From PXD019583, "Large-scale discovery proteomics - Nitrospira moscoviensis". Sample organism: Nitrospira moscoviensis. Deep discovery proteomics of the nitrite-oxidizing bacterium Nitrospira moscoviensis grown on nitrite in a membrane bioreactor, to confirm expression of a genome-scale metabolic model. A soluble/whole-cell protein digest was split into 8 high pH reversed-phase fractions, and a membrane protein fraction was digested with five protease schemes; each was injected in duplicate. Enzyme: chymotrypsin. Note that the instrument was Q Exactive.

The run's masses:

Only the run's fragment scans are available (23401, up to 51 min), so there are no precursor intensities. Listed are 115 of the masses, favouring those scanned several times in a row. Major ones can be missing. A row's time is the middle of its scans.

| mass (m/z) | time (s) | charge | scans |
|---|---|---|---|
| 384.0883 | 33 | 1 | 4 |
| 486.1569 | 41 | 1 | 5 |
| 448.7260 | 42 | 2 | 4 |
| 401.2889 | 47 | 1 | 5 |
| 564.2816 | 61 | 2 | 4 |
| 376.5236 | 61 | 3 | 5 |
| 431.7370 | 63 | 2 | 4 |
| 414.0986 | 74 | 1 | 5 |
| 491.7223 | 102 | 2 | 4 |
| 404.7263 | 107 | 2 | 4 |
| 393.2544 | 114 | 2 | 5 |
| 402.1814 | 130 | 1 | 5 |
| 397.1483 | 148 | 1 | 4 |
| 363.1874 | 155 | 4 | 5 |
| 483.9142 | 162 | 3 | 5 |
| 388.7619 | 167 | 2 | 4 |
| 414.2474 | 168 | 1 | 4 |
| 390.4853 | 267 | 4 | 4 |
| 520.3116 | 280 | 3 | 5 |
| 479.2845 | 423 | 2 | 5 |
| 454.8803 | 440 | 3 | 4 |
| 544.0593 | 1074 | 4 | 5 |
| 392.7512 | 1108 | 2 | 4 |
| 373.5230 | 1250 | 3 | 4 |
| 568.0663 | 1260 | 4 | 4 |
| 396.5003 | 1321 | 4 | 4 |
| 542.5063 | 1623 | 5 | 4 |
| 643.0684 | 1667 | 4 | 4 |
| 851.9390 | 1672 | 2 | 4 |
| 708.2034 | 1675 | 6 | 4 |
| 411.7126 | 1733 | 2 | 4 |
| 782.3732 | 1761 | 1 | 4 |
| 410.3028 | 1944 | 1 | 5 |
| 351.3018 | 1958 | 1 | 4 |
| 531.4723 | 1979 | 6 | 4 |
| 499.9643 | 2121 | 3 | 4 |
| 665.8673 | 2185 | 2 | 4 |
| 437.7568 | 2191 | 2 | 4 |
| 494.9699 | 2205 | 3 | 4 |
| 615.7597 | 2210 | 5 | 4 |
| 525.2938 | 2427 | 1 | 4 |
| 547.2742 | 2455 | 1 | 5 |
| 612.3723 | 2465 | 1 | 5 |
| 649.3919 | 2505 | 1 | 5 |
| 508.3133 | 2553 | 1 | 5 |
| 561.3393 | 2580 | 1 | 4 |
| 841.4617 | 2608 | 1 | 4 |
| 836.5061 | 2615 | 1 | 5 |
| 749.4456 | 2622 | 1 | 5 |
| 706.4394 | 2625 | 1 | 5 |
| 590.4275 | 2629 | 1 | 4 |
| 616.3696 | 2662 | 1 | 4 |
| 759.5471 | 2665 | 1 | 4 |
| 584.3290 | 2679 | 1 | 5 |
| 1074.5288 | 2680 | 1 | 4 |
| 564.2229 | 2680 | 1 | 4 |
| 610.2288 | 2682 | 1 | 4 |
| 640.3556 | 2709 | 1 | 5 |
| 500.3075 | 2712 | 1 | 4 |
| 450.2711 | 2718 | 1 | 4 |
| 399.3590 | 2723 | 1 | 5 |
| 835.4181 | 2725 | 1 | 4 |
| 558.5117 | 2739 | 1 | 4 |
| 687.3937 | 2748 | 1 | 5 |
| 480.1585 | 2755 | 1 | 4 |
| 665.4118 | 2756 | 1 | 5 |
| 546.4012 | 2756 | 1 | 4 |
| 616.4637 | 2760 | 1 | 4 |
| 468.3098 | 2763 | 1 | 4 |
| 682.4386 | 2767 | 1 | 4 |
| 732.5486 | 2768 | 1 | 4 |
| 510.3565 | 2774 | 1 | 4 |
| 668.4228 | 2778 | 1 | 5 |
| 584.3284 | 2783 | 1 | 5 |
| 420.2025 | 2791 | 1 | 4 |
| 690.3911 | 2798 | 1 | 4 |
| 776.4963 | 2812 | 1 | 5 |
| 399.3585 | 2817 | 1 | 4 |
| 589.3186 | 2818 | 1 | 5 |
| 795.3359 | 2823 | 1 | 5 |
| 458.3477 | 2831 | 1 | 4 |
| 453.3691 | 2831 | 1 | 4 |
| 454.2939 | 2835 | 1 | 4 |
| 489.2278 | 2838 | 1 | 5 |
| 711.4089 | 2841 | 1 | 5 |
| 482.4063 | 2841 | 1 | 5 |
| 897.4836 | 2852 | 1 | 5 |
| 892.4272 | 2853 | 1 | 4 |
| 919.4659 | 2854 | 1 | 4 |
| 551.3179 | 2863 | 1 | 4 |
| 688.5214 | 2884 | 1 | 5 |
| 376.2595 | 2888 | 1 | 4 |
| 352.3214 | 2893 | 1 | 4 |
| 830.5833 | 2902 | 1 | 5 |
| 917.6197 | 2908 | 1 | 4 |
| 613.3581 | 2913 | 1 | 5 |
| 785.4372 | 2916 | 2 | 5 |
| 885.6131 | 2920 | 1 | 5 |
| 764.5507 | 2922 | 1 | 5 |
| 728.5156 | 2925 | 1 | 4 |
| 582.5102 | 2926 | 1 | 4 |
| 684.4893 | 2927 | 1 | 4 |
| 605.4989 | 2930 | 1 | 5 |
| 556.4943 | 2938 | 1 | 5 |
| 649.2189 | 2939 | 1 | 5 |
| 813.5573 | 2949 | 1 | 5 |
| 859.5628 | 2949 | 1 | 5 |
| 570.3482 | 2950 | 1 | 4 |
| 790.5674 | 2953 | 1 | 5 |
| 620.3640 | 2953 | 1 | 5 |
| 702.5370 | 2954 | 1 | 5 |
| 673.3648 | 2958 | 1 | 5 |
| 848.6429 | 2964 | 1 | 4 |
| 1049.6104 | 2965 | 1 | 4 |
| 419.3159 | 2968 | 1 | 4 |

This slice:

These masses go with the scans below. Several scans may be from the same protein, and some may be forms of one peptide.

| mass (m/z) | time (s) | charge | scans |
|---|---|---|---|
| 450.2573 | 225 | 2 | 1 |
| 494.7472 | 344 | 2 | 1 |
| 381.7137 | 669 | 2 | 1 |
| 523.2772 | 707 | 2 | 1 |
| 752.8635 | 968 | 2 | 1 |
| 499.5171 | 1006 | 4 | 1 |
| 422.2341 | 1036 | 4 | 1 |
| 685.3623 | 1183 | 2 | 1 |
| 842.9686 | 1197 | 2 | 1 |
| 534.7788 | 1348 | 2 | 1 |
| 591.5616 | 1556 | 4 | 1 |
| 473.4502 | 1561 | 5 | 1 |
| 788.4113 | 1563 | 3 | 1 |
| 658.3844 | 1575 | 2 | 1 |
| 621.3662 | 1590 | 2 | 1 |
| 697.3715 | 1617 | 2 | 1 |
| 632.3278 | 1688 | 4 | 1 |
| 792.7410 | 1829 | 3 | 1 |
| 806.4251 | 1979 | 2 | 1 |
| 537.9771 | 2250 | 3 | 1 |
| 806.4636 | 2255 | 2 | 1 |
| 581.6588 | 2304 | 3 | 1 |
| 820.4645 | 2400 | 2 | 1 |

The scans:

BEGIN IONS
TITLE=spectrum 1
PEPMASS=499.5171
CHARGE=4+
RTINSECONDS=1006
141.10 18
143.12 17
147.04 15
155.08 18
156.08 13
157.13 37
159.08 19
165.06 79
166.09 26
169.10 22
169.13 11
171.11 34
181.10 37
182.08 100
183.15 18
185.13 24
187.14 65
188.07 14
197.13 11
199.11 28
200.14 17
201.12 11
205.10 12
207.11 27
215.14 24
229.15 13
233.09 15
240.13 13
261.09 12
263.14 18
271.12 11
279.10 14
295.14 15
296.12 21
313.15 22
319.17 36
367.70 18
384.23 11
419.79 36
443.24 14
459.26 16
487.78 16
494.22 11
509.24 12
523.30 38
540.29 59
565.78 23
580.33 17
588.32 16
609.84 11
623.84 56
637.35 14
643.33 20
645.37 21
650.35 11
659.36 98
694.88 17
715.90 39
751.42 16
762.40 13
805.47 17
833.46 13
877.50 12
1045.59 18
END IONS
What each peak is: 182.08 (y(1) +Y); 296.12 (y(2) +N); 494.22 (y(4) +PT); 159.08 (b(2) +AS); 588.32 (b(11)++); 623.84 (b(12)++ +A); 659.36 (b(13)++ +A); 715.90 (b(14)++ +I); 751.42 (b(15)++ +A); 279.10 (y(2)-NH3); 650.35 (b(13)-H2O++); 295.14 (int. PTN-H2O); 313.15 (int. PTN)
Proposed peptide: ASNPAHRKEIAAAIAPTNY
Est. probability: 90%
From: Putative nitrate ABC transporter, nitrate binding protein NrtA (NITMOv2_1271, A0A0K2GA00)

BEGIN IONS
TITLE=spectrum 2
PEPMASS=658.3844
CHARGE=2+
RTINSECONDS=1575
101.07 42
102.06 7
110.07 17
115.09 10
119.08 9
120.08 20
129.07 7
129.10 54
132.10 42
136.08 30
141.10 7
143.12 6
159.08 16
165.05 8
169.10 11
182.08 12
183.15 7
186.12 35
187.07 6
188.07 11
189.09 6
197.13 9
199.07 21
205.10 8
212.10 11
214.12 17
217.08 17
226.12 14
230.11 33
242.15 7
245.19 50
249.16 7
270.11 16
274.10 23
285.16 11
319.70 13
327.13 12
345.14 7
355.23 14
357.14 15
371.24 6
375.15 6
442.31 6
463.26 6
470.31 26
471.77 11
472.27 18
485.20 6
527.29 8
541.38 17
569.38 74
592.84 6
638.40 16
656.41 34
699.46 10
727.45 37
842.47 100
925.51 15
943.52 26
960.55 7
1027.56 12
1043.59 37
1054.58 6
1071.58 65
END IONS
What each peak is: 132.10 (y(1) +L); 245.19 (y(2) +L); 371.24 (b(3) +RLT); 470.31 (b(4) +V); 569.38 (b(5) +V); 656.41 (b(6) +S); 727.45 (b(7) +A); 842.47 (b(8) +D); 943.52 (b(9) +T); 472.27 (b(9)++); 1071.58 (b(10) +Q); 592.84 (b(11)++ +L); 638.40 (b(6)-H2O); 319.70 (b(6)-H2O++); 925.51 (b(9)-H2O); 463.26 (b(9)-H2O++); 527.29 (b(10)-H2O++); 442.31 (a(4)); 541.38 (a(5)); 699.46 (a(7)); 1043.59 (a(10)); 159.08 (int. SA); 187.07 (int. AD); 189.09 (int. DT-CO); 199.07 (int. DT-H2O); 212.10 (int. TQ-H2O); 217.08 (int. DT); 230.11 (int. TQ); 242.15 (int. QL); 274.10 (int. SAD); 327.13 (int. DTQ-H2O); 345.14 (int. DTQ); 375.15 (int. SADT); 101.07 (Q immonium)
Proposed peptide: RLTVVSADTQLL
Est. probability: 99%
From: PIN domain-containing protein (NITMOv2_3173, A0A0K2GG26)

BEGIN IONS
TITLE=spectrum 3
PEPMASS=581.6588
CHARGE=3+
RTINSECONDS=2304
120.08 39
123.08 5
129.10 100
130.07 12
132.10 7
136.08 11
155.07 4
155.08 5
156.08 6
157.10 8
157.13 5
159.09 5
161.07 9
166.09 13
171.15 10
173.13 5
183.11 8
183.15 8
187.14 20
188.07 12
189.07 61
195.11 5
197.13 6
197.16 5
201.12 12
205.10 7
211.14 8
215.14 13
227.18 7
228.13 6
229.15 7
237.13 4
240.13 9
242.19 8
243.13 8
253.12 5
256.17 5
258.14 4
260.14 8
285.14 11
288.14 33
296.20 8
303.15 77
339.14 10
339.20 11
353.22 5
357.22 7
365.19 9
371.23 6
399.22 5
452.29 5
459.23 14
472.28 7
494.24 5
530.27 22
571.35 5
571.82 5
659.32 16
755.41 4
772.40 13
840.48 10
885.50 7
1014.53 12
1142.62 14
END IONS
What each peak is: 166.09 (y(1) +F); 303.15 (y(2) +H); 459.23 (y(4) +GV); 530.27 (y(5) +A); 659.32 (y(6) +E); 772.40 (y(7) +L); 1014.53 (y(9) +EL); 1142.62 (y(10) +K); 571.82 (y(10)++); 189.07 (b(2) +MG); 288.14 (b(3) +V); 285.14 (y(2)-H2O); 161.07 (a(2)); 260.14 (a(3)); 129.10 (int. GV-CO); 157.10 (int. GV); 173.13 (int. VT-CO); 183.11 (int. VT-H2O); 187.14 (int. TI-CO); 197.13 (int. TI-H2O); 201.12 (int. VT); 215.14 (int. TI); 227.18 (int. LL); 228.13 (int. AGV); 237.13 (int. VH); 240.13 (int. KE-H2O); 242.19 (int. IK); 243.13 (int. EL); 256.17 (int. GVV); 258.14 (int. KE); 353.22 (int. IKE-H2O); 357.22 (int. GVVT); 365.19 (int. AGVH); 371.23 (int. IKE); 472.28 (int. TIKE); 120.08 (F immonium)
Proposed peptide: MGVVTIKELLEAGVHF
Est. probability: 99%
From: Small ribosomal subunit protein uS2 (rpsB, A0A0K2GB56)

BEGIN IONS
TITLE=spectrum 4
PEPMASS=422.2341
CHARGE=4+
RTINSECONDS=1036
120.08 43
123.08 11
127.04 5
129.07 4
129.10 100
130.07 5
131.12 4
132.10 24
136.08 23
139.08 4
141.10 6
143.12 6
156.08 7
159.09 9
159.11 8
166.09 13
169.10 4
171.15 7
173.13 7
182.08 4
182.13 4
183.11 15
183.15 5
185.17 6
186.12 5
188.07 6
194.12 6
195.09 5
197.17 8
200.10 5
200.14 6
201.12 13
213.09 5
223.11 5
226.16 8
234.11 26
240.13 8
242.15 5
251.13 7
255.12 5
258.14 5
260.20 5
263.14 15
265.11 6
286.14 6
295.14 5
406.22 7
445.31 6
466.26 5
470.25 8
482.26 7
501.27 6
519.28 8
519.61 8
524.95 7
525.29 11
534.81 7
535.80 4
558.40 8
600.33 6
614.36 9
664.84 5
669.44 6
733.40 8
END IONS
What each peak is: 166.09 (y(1) +F); 263.14 (y(2) +P); 466.26 (y(8)++); 406.22 (y(10)+++ +ER); 482.26 (y(12)+++ +VE); 524.95 (y(13)+++ +Q); 242.15 (b(2) +IQ); 470.25 (b(4) +VE); 535.80 (y(9)-NH3++); 600.33 (y(10)-NH3++); 664.84 (y(11)-NH3++); 120.08 (F immonium); 525.29 (y(13)+++ 13C)
Proposed peptide: IQVEERREGGLRPF
Est. probability: 75%
From: Putative octaheme cytochrome c (NITMOv2_1281, A0A0K2GA08), if the peptide is right

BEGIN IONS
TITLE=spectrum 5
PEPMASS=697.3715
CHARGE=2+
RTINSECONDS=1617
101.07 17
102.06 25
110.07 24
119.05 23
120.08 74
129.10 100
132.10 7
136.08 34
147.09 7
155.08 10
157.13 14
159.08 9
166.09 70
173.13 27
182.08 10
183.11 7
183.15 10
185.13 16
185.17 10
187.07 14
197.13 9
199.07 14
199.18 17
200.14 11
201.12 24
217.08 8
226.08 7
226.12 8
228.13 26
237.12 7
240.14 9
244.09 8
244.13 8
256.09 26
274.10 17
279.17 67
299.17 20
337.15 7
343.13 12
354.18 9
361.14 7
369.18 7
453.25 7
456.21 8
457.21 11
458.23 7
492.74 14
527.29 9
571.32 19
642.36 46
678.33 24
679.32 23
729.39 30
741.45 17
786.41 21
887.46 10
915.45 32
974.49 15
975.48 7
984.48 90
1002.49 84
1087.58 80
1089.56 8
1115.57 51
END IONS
What each peak is: 166.09 (y(1) +F); 279.17 (y(2) +L); 571.32 (b(5)); 642.36 (b(6) +A); 729.39 (b(7) +S); 786.41 (b(8) +G); 915.45 (b(9) +E); 458.23 (b(9)++); 1002.49 (b(10) +S); 1115.57 (b(11) +I); 354.18 (b(3)-NH3); 984.48 (b(10)-H2O); 492.74 (b(10)-H2O++); 887.46 (a(9)); 974.49 (a(10)); 1087.58 (a(11)); 159.08 (int. AS); 173.13 (int. TV-CO); 183.11 (int. TV-H2O); 187.07 (int. GE); 199.07 (int. DT-H2O); 201.12 (int. TV); 217.08 (int. DT); 256.09 (int. SGE-H2O); 274.10 (int. SGE); 102.06 (E immonium); 120.08 (F immonium)
Proposed peptide: VRDTVASGESILF
Est. probability: 99%
From: Small ribosomal subunit protein uS2 (rpsB, A0A0K2GB56)

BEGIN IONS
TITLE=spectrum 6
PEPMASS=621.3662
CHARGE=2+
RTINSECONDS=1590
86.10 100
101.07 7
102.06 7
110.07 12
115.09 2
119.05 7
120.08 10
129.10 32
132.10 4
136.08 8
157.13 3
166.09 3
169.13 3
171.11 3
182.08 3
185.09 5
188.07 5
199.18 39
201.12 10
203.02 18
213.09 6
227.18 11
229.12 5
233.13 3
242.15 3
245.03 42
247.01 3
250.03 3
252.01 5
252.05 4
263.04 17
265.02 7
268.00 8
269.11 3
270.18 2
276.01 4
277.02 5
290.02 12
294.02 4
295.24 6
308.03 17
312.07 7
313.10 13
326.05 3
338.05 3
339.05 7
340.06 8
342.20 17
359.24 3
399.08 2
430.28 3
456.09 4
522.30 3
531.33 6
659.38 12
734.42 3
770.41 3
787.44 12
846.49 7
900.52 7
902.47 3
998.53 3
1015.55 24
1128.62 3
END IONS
What each peak is: 132.10 (y(1) +L); 359.24 (y(3) +AR); 430.28 (y(4) +A); 531.33 (y(5) +T); 659.38 (y(6) +Q); 787.44 (y(7) +Q); 900.52 (y(8) +L); 1015.55 (y(9) +D); 227.18 (b(2) +II); 342.20 (b(3) +D); 770.41 (y(7)-NH3); 998.53 (y(9)-NH3); 199.18 (a(2)); 201.12 (int. ID-CO); 229.12 (int. ID); 242.15 (int. LQ); 86.10 (L/I immonium); 101.07 (Q immonium)
Proposed peptide: IIDLQQTAARL
Est. probability: 99%
From: Small ribosomal subunit protein uS2 (rpsB, A0A0K2GB56)

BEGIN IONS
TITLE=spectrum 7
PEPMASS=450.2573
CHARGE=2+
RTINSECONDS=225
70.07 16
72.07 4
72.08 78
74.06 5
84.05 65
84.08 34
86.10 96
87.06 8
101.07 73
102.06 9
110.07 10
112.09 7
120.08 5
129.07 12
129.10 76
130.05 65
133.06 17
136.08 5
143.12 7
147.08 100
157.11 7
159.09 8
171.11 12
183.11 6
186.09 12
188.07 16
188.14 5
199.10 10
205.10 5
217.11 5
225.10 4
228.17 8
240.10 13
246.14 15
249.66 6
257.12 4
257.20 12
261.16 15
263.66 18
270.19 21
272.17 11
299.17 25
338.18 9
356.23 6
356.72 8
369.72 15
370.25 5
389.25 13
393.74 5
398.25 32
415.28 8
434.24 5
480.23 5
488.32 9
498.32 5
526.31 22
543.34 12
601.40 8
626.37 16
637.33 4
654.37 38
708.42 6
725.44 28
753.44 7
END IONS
What each peak is: 147.08 (y(1) +Q); 246.14 (y(2) +V); 270.19 (b(2) +RL); 398.25 (b(3) +Q); 526.31 (b(4) +Q); 263.66 (b(4)++); 654.37 (b(5) +Q); 753.44 (b(6) +V); 129.07 (y(1)-H2O); 130.05 (y(1)-NH3); 370.25 (a(3)); 498.32 (a(4)); 626.37 (a(5)); 725.44 (a(6)); 257.12 (int. QQ); 72.08 (V immonium); 84.05 (Q-NH3 immonium); 86.10 (L/I immonium); 101.07 (Q immonium); 112.09 (R-NH3 immonium)
Proposed peptide: RLQQQVQ
Est. probability: 99%
From: Uncharacterized protein (NITMOv2_1149, A0A0K2G9G4)

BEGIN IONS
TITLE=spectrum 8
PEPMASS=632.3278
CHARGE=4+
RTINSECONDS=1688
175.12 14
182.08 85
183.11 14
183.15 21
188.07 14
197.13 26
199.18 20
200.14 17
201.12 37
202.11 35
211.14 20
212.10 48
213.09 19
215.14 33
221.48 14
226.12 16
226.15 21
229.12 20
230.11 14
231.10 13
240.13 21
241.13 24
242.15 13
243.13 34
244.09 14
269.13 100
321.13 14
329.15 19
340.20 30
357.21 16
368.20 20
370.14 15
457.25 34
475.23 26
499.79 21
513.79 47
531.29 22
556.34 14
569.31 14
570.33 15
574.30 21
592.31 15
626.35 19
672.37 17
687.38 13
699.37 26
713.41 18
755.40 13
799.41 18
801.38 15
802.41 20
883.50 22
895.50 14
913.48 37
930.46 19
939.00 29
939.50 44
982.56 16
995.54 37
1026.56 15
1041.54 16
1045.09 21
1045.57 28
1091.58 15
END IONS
What each peak is: 182.08 (y(1) +Y); 329.15 (y(2) +F); 801.38 (y(6)); 230.11 (b(3) +AGT); 713.41 (b(7)); 357.21 (b(7)++); 913.48 (b(9) +AE); 457.25 (b(9)++); 1026.56 (b(10) +I); 513.79 (b(10)++); 570.33 (b(11)++ +L); 699.37 (b(13)++ +EE); 799.41 (b(15)++ +EA); 212.10 (b(3)-H2O); 340.20 (b(4)-H2O); 626.35 (b(12)-NH3++)
Proposed peptide: AGTKRQAAEILEEEAKRANMFY
Est. probability: 90%
From: Small ribosomal subunit protein uS2 (rpsB, A0A0K2GB56)

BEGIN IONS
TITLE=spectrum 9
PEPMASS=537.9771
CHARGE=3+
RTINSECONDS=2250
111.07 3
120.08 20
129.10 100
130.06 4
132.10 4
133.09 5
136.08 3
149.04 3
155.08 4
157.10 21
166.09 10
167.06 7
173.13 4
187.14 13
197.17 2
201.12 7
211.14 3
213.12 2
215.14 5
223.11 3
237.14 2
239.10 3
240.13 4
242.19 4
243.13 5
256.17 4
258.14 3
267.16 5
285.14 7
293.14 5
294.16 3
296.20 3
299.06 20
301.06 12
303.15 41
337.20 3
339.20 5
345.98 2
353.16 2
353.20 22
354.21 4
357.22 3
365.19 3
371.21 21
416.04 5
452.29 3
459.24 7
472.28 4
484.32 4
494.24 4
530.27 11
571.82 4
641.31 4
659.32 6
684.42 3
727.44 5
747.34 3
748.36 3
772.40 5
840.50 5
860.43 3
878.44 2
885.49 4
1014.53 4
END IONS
Relative to scan 3, the neutral mass is about 131.05 Da lighter. Recurring here: scan 3's y(1), y(2), y(4), y(5), y(6), y(7), y(9) and y(10)++. Moved by the same mass: that scan's b(3) to 157.10 (b(2) here).
What each peak is: 166.09 (y(1) +F); 303.15 (y(2) +H); 459.24 (y(4) +GV); 530.27 (y(5) +A); 659.32 (y(6) +E); 772.40 (y(7) +L); 885.49 (y(8) +L); 1014.53 (y(9) +E); 571.82 (y(10)++ +K); 157.10 (b(2) +GV); 256.17 (b(3) +V); 357.22 (b(4) +T); 727.44 (b(7) +IKE); 285.14 (y(2)-H2O); 641.31 (y(6)-H2O); 339.20 (b(4)-H2O); 452.29 (b(5)-H2O); 129.10 (a(2)); 173.13 (int. VT-CO); 187.14 (int. TI-CO); 201.12 (int. VT); 215.14 (int. TI); 237.14 (int. VH); 240.13 (int. KE-H2O); 242.19 (int. IK); 243.13 (int. EL); 258.14 (int. KE); 294.16 (int. GVH); 365.19 (int. AGVH); 472.28 (int. TIKE); 484.32 (int. IKEL); 120.08 (F immonium)
Proposed peptide: GVVTIKELLEAGVHF
Est. probability: 99%
From: Small ribosomal subunit protein uS2 (rpsB, A0A0K2GB56)

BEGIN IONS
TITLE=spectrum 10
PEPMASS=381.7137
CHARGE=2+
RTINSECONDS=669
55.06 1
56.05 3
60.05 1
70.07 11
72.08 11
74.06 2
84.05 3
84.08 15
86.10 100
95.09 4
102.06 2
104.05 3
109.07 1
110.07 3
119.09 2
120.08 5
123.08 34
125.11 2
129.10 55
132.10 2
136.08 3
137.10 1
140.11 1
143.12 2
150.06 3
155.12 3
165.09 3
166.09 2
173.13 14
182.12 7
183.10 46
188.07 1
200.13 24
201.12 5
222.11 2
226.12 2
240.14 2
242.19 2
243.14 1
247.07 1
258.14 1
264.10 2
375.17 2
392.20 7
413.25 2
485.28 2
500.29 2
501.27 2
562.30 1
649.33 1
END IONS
What each peak is: 150.06 (y(1) +M); 264.10 (y(2) +N); 392.20 (y(3) +K); 562.30 (y(5) +GI); 649.33 (y(6) +S); 201.12 (b(2) +LS); 258.14 (b(3) +G); 247.07 (y(2)-NH3); 375.17 (y(3)-NH3); 240.14 (b(3)-H2O); 173.13 (a(2)); 413.25 (int. GIKN); 60.05 (S immonium); 84.08 (K-NH3 immonium); 86.10 (L/I immonium); 104.05 (M immonium)
Proposed peptide: LSGIKNM
Est. probability: 95%
From: Small ribosomal subunit protein uS2 (rpsB, A0A0K2GB56)

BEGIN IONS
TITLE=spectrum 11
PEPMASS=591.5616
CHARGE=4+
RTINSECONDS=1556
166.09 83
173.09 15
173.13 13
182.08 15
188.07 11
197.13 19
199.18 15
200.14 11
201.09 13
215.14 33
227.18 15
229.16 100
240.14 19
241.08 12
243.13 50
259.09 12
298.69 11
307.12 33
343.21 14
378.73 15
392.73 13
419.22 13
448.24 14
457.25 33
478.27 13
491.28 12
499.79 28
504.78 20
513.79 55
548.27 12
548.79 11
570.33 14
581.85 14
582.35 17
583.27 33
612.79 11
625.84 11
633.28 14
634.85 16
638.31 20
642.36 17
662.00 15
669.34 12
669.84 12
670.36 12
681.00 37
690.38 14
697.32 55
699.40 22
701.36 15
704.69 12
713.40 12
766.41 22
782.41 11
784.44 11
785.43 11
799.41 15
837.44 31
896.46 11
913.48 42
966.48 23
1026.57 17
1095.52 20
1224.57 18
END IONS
Compared with scan 8, the neutral mass is about 163.06 Da lighter. Shared peaks include scan 8's b(7), b(9), b(9)++, b(10), b(10)++, b(11)++ and b(15)++. Moved by the same mass: that scan's y(2) to 166.09 (y(1) here), y(6) to 638.31 (y(5) here).
What each peak is: 166.09 (y(1) +F); 638.31 (y(5)); 766.41 (y(6) +K); 837.44 (y(7) +A); 419.22 (y(7)++); 966.48 (y(8) +E); 1095.52 (y(9) +E); 548.27 (y(9)++); 1224.57 (y(10) +E); 612.79 (y(10)++); 669.34 (y(17)+++); 642.36 (b(6)); 713.40 (b(7) +A); 784.44 (b(8) +A); 392.73 (b(8)++); 913.48 (b(9) +E); 457.25 (b(9)++); 1026.57 (b(10) +I); 513.79 (b(10)++); 570.33 (b(11)++ +L); 634.85 (b(12)++ +E); 799.41 (b(15)++ +EEA); 896.46 (b(9)-NH3); 448.24 (b(9)-H2O++); 504.78 (b(10)-H2O++); 625.84 (b(12)-H2O++); 690.38 (b(13)-H2O++); 173.09 (int. AE-CO); 199.18 (int. IL-CO); 200.14 (int. AK); 201.09 (int. AE); 215.14 (int. EI-CO); 227.18 (int. IL); 241.08 (int. EE-H2O); 243.13 (int. EI); 259.09 (int. EE)
Proposed peptide: AGTKRQAAEILEEEAKRANMF
Est. probability: 99%
From: Small ribosomal subunit protein uS2 (rpsB, A0A0K2GB56)

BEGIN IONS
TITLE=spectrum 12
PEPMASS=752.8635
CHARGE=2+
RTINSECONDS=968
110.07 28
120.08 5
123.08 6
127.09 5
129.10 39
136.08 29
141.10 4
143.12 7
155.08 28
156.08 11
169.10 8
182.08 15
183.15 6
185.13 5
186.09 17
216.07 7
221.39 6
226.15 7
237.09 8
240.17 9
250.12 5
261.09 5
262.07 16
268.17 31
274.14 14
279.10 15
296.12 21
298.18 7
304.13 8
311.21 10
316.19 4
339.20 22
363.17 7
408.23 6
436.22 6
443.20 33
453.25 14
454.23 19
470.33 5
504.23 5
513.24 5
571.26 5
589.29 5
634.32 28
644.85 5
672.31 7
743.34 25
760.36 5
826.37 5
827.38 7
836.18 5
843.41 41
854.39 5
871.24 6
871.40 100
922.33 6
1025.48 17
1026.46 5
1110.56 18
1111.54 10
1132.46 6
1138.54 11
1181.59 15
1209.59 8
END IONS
What each peak is: 182.08 (y(1) +Y); 296.12 (y(2) +N); 634.32 (y(6)); 443.20 (b(4)); 571.26 (b(5) +Q); 672.31 (b(6) +T); 743.34 (b(7) +A); 871.40 (b(8) +Q); 1025.48 (b(10) +PG); 513.24 (b(10)++); 279.10 (y(2)-NH3); 363.17 (b(7)-H2O++); 843.41 (a(8)); 268.17 (int. PGL); 339.20 (int. PGLA); 453.25 (int. PGLAN); 136.08 (Y immonium)
Proposed peptide: RGNDQTAQPGLANY
Est. probability: 99%
From: Uncharacterized protein (NITMOv2_1149, A0A0K2G9G4)

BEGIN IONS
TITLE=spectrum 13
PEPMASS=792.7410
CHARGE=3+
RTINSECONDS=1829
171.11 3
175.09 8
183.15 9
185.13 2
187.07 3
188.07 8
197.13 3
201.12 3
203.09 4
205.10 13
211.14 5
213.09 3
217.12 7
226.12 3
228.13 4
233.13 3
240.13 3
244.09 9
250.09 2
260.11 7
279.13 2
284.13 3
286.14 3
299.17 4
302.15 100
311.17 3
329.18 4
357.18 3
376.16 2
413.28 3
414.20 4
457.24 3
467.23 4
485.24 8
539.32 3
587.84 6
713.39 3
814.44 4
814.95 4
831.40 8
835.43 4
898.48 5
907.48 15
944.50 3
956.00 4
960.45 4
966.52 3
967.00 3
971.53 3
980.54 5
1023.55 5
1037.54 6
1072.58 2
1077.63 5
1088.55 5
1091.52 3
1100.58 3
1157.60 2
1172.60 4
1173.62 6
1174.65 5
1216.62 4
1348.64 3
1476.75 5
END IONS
What each peak is: 205.10 (y(1) +W); 302.15 (y(2) +P); 187.07 (b(2) +AD); 244.09 (b(3) +G); 357.18 (b(4) +L); 414.20 (b(5) +G); 485.24 (b(6) +A); 907.48 (b(17)++); 956.00 (b(18)++ +P); 1037.54 (b(19)++ +Y); 467.23 (b(6)-H2O); 898.48 (b(17)-H2O++); 329.18 (a(4)); 457.24 (a(6)); 171.11 (int. GL); 185.13 (int. AI); 213.09 (int. DP); 228.13 (int. GLG); 286.14 (int. DGL); 299.17 (int. GLGA)
Proposed peptide: ADGLGAIKKEPSRIDFDPYPW picked at isotope +1
Est. probability: 90%
From: Putative nitrate ABC transporter, nitrate binding protein NrtA (NITMOv2_1271, A0A0K2GA00)

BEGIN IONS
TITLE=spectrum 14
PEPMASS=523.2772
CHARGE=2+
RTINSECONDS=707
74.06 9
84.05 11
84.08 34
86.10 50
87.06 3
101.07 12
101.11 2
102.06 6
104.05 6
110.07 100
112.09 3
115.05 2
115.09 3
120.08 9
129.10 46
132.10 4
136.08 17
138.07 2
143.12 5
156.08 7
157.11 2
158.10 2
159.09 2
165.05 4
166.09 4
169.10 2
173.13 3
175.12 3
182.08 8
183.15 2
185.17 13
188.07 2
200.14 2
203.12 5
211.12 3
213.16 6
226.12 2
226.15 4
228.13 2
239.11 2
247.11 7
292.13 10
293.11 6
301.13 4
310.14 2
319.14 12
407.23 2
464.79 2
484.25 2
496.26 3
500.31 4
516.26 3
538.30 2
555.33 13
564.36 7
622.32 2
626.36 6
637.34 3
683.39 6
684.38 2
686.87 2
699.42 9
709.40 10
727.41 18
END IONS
What each peak is: 182.08 (y(1) +Y); 319.14 (y(2) +H); 555.33 (b(5)); 626.36 (b(6) +A); 727.41 (b(7) +T); 301.13 (y(2)-H2O); 211.12 (b(2)-NH3); 538.30 (b(5)-NH3); 709.40 (b(7)-H2O); 699.42 (a(7)); 185.17 (int. IV-CO); 213.16 (int. IV); 239.11 (int. TH); 74.06 (T immonium); 86.10 (L/I immonium); 110.07 (H immonium); 112.09 (R-NH3 immonium); 136.08 (Y immonium)
Proposed peptide: RAIVDATHY
Est. probability: 90%
From: Putative nitrate ABC transporter, nitrate binding protein NrtA (NITMOv2_1271, A0A0K2GA00)

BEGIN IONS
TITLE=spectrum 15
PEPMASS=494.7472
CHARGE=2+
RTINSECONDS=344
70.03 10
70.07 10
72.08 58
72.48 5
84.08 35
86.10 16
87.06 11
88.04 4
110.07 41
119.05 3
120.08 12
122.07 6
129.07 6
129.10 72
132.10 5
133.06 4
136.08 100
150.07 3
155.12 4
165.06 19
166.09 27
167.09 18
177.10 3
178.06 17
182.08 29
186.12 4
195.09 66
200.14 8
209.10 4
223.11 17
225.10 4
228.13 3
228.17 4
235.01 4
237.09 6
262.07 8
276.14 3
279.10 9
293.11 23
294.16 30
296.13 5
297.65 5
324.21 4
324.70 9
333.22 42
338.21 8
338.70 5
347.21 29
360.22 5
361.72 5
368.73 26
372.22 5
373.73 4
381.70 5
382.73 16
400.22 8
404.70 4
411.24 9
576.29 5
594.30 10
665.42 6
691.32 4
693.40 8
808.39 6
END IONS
What each peak is: 182.08 (y(1) +Y); 296.13 (y(2) +N); 195.09 (b(2) +GH); 294.16 (b(3) +V); 594.30 (b(6) +KGD); 297.65 (b(6)++); 279.10 (y(2)-NH3); 276.14 (b(3)-H2O); 576.29 (b(6)-H2O); 167.09 (a(2)); 186.12 (int. KG); 228.17 (int. VK); 400.22 (int. VKGD); 72.08 (V immonium); 84.08 (K-NH3 immonium); 87.06 (N immonium); 88.04 (D immonium); 110.07 (H immonium); 136.08 (Y immonium)
Proposed peptide: GHVKGDVNY
Est. probability: 99%
From: Putative nitrate ABC transporter, nitrate binding protein NrtA (NITMOv2_1271, A0A0K2GA00)

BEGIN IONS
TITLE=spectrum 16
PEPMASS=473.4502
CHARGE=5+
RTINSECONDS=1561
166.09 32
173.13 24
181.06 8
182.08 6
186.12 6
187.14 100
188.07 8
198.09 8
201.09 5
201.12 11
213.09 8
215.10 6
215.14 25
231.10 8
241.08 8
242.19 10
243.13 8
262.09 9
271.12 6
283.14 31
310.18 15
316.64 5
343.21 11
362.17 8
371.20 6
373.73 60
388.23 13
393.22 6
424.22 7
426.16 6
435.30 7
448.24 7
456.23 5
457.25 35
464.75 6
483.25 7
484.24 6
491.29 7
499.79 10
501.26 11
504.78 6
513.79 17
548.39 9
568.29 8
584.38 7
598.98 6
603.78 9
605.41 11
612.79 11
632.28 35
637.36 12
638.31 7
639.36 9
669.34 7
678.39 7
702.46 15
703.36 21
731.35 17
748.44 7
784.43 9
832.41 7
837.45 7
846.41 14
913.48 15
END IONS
Same neutral mass as scan 11, in a different charge state and at about the same time. Shared peaks include scan 11's b(9), b(9)++, b(10)++, y(1), y(5), y(7), y(10)++ and y(17)+++.
What each peak is: 166.09 (y(1) +F); 638.31 (y(5)); 837.45 (y(7) +AK); 612.79 (y(10)++ +EEE); 484.24 (y(12)+++ +IL); 669.34 (y(17)+++); 784.43 (b(8)); 913.48 (b(9) +E); 457.25 (b(9)++); 513.79 (b(10)++ +I); 603.78 (y(10)-H2O++); 448.24 (b(9)-H2O++); 504.78 (b(10)-H2O++)
Proposed peptide: AGTKRQAAEILEEEAKRANMF
Est. probability: 90%
From: Small ribosomal subunit protein uS2 (rpsB, A0A0K2GB56)

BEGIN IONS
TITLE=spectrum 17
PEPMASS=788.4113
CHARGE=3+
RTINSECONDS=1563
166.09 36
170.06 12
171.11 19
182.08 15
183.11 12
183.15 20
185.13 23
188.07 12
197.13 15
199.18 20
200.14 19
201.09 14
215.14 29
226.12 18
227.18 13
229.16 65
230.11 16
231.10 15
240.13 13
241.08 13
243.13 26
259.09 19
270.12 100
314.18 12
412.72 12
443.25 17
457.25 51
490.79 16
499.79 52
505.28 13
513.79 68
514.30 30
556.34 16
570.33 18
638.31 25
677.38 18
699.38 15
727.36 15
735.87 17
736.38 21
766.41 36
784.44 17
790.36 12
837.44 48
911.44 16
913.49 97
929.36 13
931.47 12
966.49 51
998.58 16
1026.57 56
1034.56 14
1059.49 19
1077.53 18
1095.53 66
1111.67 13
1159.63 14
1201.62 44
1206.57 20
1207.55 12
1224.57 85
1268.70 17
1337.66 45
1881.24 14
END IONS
The same neutral mass as scan 16, at another charge and at about the same time. The peaks in common include that scan's b(8), b(9), b(9)++, b(10)++, y(1), y(5) and y(7).
What each peak is: 166.09 (y(1) +F); 638.31 (y(5)); 766.41 (y(6) +K); 837.44 (y(7) +A); 966.49 (y(8) +E); 1095.53 (y(9) +E); 1224.57 (y(10) +E); 1337.66 (y(11) +L); 230.11 (b(3) +AGT); 784.44 (b(8)); 913.49 (b(9) +E); 457.25 (b(9)++); 1026.57 (b(10) +I); 513.79 (b(10)++); 570.33 (b(11)++ +L); 1268.70 (b(12) +E); 699.38 (b(13)++ +E); 1077.53 (y(9)-H2O); 1206.57 (y(10)-H2O); 1207.55 (y(10)-NH3); 998.58 (a(10)); 199.18 (int. IL-CO); 200.14 (int. AK); 201.09 (int. AE); 215.14 (int. EI-CO); 227.18 (int. IL); 231.10 (int. EE-CO); 241.08 (int. EE-H2O); 243.13 (int. EI); 259.09 (int. EE)
Proposed peptide: AGTKRQAAEILEEEAKRANMF
Est. probability: 99%
From: Small ribosomal subunit protein uS2 (rpsB, A0A0K2GB56)

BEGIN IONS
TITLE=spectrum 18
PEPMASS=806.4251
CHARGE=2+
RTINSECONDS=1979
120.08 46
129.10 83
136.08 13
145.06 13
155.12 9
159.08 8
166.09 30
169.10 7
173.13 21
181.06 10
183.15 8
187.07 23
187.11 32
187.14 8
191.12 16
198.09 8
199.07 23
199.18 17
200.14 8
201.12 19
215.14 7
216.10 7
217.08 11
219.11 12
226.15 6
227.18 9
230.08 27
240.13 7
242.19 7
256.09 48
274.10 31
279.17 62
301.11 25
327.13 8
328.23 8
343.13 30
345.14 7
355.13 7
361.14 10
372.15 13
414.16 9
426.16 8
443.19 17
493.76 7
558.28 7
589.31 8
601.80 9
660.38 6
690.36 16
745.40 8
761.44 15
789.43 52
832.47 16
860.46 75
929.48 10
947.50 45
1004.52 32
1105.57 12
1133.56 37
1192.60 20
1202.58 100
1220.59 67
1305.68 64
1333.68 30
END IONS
Compared with scan 5, the neutral mass is about 218.11 Da heavier. The peaks in common include scan 5's y(1) and y(2). Shifted by that mass: scan 5's b(5) to 789.43 (b(7) here), b(6) to 860.46 (b(8) here), b(7) to 947.50 (b(9) here), b(8) to 1004.52 (b(10) here), b(9) to 1133.56 (b(11) here).
What each peak is: 166.09 (y(1) +F); 279.17 (y(2) +L); 219.11 (b(2) +AF); 589.31 (b(5) +VRD); 690.36 (b(6) +T); 789.43 (b(7) +V); 860.46 (b(8) +A); 947.50 (b(9) +S); 1004.52 (b(10) +G); 1133.56 (b(11) +E); 1220.59 (b(12) +S); 1333.68 (b(13) +I); 929.48 (b(9)-H2O); 493.76 (b(10)-H2O++); 558.28 (b(11)-H2O++); 1202.58 (b(12)-H2O); 601.80 (b(12)-H2O++); 191.12 (a(2)); 761.44 (a(7)); 832.47 (a(8)); 1105.57 (a(11)); 1192.60 (a(12)); 1305.68 (a(13)); 145.06 (int. SG); 159.08 (int. AS); 173.13 (int. TV-CO); 187.07 (int. GE); 198.09 (int. ASG-H2O); 199.07 (int. DT-H2O); 199.18 (int. IL-CO); 201.12 (int. TV); 216.10 (int. ASG); 217.08 (int. DT); 227.18 (int. IL); 256.09 (int. SGE-H2O); 274.10 (int. SGE); 345.14 (int. ASGE); 361.14 (int. SGES); 120.08 (F immonium)
Proposed peptide: AFVRDTVASGESILF
Est. probability: 99%
From: Small ribosomal subunit protein uS2 (rpsB, A0A0K2GB56)

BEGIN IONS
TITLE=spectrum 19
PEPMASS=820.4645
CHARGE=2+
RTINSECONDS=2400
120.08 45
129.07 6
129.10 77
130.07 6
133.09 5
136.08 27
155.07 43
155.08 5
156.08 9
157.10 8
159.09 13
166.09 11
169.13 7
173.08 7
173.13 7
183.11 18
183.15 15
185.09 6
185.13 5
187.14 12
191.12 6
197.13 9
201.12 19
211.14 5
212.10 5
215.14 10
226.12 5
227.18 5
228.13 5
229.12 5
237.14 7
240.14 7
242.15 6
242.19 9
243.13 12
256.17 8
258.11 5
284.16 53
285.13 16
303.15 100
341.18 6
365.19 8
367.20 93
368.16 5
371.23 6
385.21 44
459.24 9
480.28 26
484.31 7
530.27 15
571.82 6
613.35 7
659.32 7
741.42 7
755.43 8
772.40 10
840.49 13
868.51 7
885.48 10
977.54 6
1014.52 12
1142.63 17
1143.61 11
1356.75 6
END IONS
Compared with scan 9, this peptide measures about 28.00 Da heavier. Recurring here: that scan's y(2), y(4), y(5), y(6), y(7), y(8), y(9) and y(10)++. Shifted by that mass: that scan's b(7) to 755.43.
What each peak is: 166.09 (y(1) +F); 303.15 (y(2) +H); 459.24 (y(4) +GV); 530.27 (y(5) +A); 659.32 (y(6) +E); 772.40 (y(7) +L); 885.48 (y(8) +L); 1014.52 (y(9) +E); 1142.63 (y(10) +K); 571.82 (y(10)++); 1356.75 (y(12) +TI); 185.09 (b(2) +(fo)-GV); 284.16 (b(3) +V); 385.21 (b(4) +T); 755.43 (b(7) +IKE); 868.51 (b(8) +L); 285.13 (y(2)-H2O); 367.20 (b(4)-H2O); 480.28 (b(5)-H2O); 157.10 (a(2)); 256.17 (a(3)); 129.07 (int. AG); 173.13 (int. VT-CO); 183.11 (int. VT-H2O); 187.14 (int. TI-CO); 197.13 (int. TI-H2O); 201.12 (int. VT); 215.14 (int. TI); 227.18 (int. LL); 228.13 (int. AGV); 237.14 (int. VH); 242.19 (int. IK); 243.13 (int. EL); 258.11 (int. EAG); 365.19 (int. AGVH); 371.23 (int. IKE); 484.31 (int. IKEL); 120.08 (F immonium)
Proposed peptide: (fo)-GVVTIKELLEAGVHF
Est. probability: 90%
From: Small ribosomal subunit protein uS2 (rpsB, A0A0K2GB56)

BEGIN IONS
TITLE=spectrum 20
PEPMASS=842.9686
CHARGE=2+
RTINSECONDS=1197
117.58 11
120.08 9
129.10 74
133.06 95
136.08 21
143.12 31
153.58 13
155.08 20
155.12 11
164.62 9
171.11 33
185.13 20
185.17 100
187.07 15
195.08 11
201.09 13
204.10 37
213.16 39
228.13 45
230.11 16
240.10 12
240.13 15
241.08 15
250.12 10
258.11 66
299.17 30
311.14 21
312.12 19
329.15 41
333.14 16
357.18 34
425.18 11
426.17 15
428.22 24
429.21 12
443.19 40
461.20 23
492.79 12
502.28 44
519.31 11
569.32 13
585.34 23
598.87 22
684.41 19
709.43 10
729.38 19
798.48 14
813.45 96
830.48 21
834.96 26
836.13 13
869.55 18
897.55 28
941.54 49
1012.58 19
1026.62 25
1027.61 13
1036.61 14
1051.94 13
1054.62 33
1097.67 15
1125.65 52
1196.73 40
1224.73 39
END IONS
What each peak is: 133.06 (y(1) +N); 204.10 (y(2) +A); 333.14 (y(3) +E); 461.20 (y(4) +Q); 213.16 (b(2) +VL); 585.34 (b(5) +DTR); 684.41 (b(6) +V); 813.45 (b(7) +E); 941.54 (b(8) +K); 1054.62 (b(9) +I); 1125.65 (b(10) +A); 1224.73 (b(11) +V); 187.07 (y(2)-NH3); 443.19 (y(4)-H2O); 1036.61 (b(9)-H2O); 185.17 (a(2)); 1097.67 (a(10)); 1196.73 (a(11)); 299.17 (int. AVQ); 311.14 (int. QEA-H2O); 329.15 (int. QEA); 357.18 (int. VQE); 428.22 (int. AVQE)
Proposed peptide: VLDTRVEKIAVQEAN
Est. probability: 99%
From: Small ribosomal subunit protein uS2 (rpsB, A0A0K2GB56)

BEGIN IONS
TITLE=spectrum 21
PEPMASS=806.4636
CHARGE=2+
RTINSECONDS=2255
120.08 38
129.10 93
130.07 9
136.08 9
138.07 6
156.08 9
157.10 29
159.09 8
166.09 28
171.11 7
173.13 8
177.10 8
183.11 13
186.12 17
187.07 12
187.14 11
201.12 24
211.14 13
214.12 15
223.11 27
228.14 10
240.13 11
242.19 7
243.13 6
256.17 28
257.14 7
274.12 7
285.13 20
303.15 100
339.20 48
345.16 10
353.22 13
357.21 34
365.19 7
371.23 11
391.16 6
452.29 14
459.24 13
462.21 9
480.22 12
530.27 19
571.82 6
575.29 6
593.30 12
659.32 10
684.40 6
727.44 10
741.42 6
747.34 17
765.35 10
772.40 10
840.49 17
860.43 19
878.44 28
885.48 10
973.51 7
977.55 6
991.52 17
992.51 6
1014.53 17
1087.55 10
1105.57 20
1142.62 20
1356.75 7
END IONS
Same neutral mass as scan 9, at another charge and at about the same time. The peaks in common include scan 9's y(2), y(4), y(5), y(6), y(7), y(8), y(9) and y(10)++.
What each peak is: 166.09 (y(1) +F); 303.15 (y(2) +H); 459.24 (y(4) +GV); 530.27 (y(5) +A); 659.32 (y(6) +E); 772.40 (y(7) +L); 885.48 (y(8) +L); 1014.53 (y(9) +E); 1142.62 (y(10) +K); 571.82 (y(10)++); 1356.75 (y(12) +TI); 157.10 (b(2) +GV); 256.17 (b(3) +V); 357.21 (b(4) +T); 727.44 (b(7) +IKE); 285.13 (y(2)-H2O); 339.20 (b(4)-H2O); 452.29 (b(5)-H2O); 129.10 (a(2)); 173.13 (int. VT-CO); 183.11 (int. VT-H2O); 201.12 (int. VT); 228.14 (int. AGV); 242.19 (int. IK); 243.13 (int. EL); 353.22 (int. IKE-H2O); 365.19 (int. AGVH); 371.23 (int. IKE); 120.08 (F immonium)
Proposed peptide: GVVTIKELLEAGVHF
Est. probability: 99%
From: Small ribosomal subunit protein uS2 (rpsB, A0A0K2GB56)
Probably mixed in: EGVGHLGDLINVADGF/2 at m/z 806.90, with 187.07 (b(2)); 223.11 (y(2)); 480.22 (b(5)); 593.30 (b(6)); 765.35 (b(8)); 878.44 (b(9)); 991.52 (b(10)); 1105.57 (b(11))

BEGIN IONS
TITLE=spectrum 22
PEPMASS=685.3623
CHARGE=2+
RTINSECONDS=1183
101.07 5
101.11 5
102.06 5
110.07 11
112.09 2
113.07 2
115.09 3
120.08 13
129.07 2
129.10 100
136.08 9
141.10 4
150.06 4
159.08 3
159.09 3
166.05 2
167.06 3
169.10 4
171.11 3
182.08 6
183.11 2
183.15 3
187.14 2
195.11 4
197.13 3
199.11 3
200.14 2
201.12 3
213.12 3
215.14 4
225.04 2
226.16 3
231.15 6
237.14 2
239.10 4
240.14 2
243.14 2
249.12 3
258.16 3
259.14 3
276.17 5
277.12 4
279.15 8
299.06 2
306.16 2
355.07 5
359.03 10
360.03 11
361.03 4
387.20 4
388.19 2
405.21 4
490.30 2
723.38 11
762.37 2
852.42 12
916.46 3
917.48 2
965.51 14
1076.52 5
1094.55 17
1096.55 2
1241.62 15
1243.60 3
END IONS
What each peak is: 182.08 (y(1) +Y); 723.38 (y(6)); 852.42 (y(7) +E); 965.51 (y(8) +I); 1094.55 (y(9) +E); 1241.62 (y(10) +F); 276.17 (b(2) +KF); 405.21 (b(3) +E); 258.16 (b(2)-H2O); 259.14 (b(2)-NH3); 387.20 (b(3)-H2O); 388.19 (b(3)-NH3); 101.11 (a(1)); 101.07 (Q immonium); 102.06 (E immonium); 112.09 (R-NH3 immonium); 120.08 (F immonium); 136.08 (Y immonium)
Proposed peptide: KFEIESRQGLY
Est. probability: 99%
From: PIN domain-containing protein (NITMOv2_3173, A0A0K2GG26)

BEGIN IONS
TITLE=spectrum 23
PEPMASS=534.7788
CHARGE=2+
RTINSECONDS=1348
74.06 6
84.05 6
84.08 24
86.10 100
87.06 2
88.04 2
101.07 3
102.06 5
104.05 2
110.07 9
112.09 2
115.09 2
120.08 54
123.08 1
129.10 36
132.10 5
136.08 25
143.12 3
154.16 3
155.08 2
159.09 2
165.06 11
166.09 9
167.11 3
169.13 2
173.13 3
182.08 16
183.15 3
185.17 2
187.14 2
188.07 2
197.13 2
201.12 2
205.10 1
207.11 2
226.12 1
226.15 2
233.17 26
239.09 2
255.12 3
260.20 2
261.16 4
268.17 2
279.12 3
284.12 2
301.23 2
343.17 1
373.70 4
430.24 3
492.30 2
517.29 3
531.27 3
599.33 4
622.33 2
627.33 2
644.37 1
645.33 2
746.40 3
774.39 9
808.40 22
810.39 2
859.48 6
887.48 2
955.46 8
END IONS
What each peak is: 182.08 (y(1) +Y); 622.33 (y(5)); 808.40 (y(7) +GE); 955.46 (y(8) +F); 261.16 (b(2) +LF); 774.39 (b(7)); 887.48 (b(8) +I); 233.17 (a(2)); 746.40 (a(7)); 859.48 (a(8)); 205.10 (int. FG); 343.17 (int. GER); 84.05 (E-H2O immonium); 86.10 (L/I immonium); 87.06 (N immonium); 102.06 (E immonium); 112.09 (R-NH3 immonium); 120.08 (F immonium); 136.08 (Y immonium)
Proposed peptide: LFGERNGIY
Est. probability: 85%
From: Small ribosomal subunit protein uS2 (rpsB, A0A0K2GB56)

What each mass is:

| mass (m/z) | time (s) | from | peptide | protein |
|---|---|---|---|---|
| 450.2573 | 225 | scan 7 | RLQQQVQ | Uncharacterized protein (A0A0K2G9G4) |
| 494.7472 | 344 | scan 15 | GHVKGDVNY | Putative nitrate ABC transporter, nitrate binding protein NrtA (A0A0K2GA00) |
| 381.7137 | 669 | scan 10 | LSGIKNM | rpsB |
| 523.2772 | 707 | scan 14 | RAIVDATHY | Putative nitrate ABC transporter, nitrate binding protein NrtA (A0A0K2GA00) |
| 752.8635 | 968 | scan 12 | RGNDQTAQPGLANY | Uncharacterized protein (A0A0K2G9G4) |
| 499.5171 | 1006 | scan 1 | ASNPAHRKEIAAAIAPTNY | Putative nitrate ABC transporter, nitrate binding protein NrtA (A0A0K2GA00) |
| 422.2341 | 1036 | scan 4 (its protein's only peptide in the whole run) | IQVEERREGGLRPF (uncertain) | Putative octaheme cytochrome c (A0A0K2GA08), if the peptide is right (rests on one peptide) |
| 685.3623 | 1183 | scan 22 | KFEIESRQGLY | PIN domain-containing protein (A0A0K2GG26) |
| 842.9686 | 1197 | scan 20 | VLDTRVEKIAVQEAN | rpsB |
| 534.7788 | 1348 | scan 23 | LFGERNGIY | rpsB |
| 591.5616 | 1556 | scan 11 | AGTKRQAAEILEEEAKRANMF | rpsB |
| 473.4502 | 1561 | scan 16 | AGTKRQAAEILEEEAKRANMF | rpsB |
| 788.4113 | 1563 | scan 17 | AGTKRQAAEILEEEAKRANMF | rpsB |
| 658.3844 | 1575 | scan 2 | RLTVVSADTQLL | PIN domain-containing protein (A0A0K2GG26) |
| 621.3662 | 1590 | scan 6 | IIDLQQTAARL | rpsB |
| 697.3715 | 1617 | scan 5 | VRDTVASGESILF | rpsB |
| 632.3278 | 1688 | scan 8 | AGTKRQAAEILEEEAKRANMFY | rpsB |
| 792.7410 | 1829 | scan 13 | ADGLGAIKKEPSRIDFDPYPW picked at isotope +1 | Putative nitrate ABC transporter, nitrate binding protein NrtA (A0A0K2GA00) |
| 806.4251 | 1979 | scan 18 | AFVRDTVASGESILF | rpsB |
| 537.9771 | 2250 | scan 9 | GVVTIKELLEAGVHF | rpsB |
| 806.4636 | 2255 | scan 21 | GVVTIKELLEAGVHF | rpsB |
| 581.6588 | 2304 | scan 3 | MGVVTIKELLEAGVHF | rpsB |
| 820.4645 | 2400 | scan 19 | (fo)-GVVTIKELLEAGVHF | rpsB |

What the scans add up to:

- Scans 1, 13, 14 and 15: 4 peptides of Putative nitrate ABC transporter, nitrate binding protein NrtA (NITMOv2_1271, A0A0K2GA00). These scans cover residues 314-341, 358-378 and 393-401 of its 458 residues.
- Scans 2 and 22: 2 peptides of PIN domain-containing protein (NITMOv2_3173, A0A0K2GG26). These scans cover residues 69-79 and 120-131 of its 147 residues.
- Scans 3, 5, 6, 8, 9, 10, 11, 16, 17, 18, 19, 20, 21 and 23: 10 peptides of Small ribosomal subunit protein uS2 (rpsB, A0A0K2GB56). These scans cover residues 1-16, 31-50, 55-91, 148-154 and 163-177 of its 257 residues.
- Scans 7 and 12: 2 peptides of Uncharacterized protein (NITMOv2_1149, A0A0K2G9G4). These scans cover residues 16-29 and 85-91 of its 115 residues.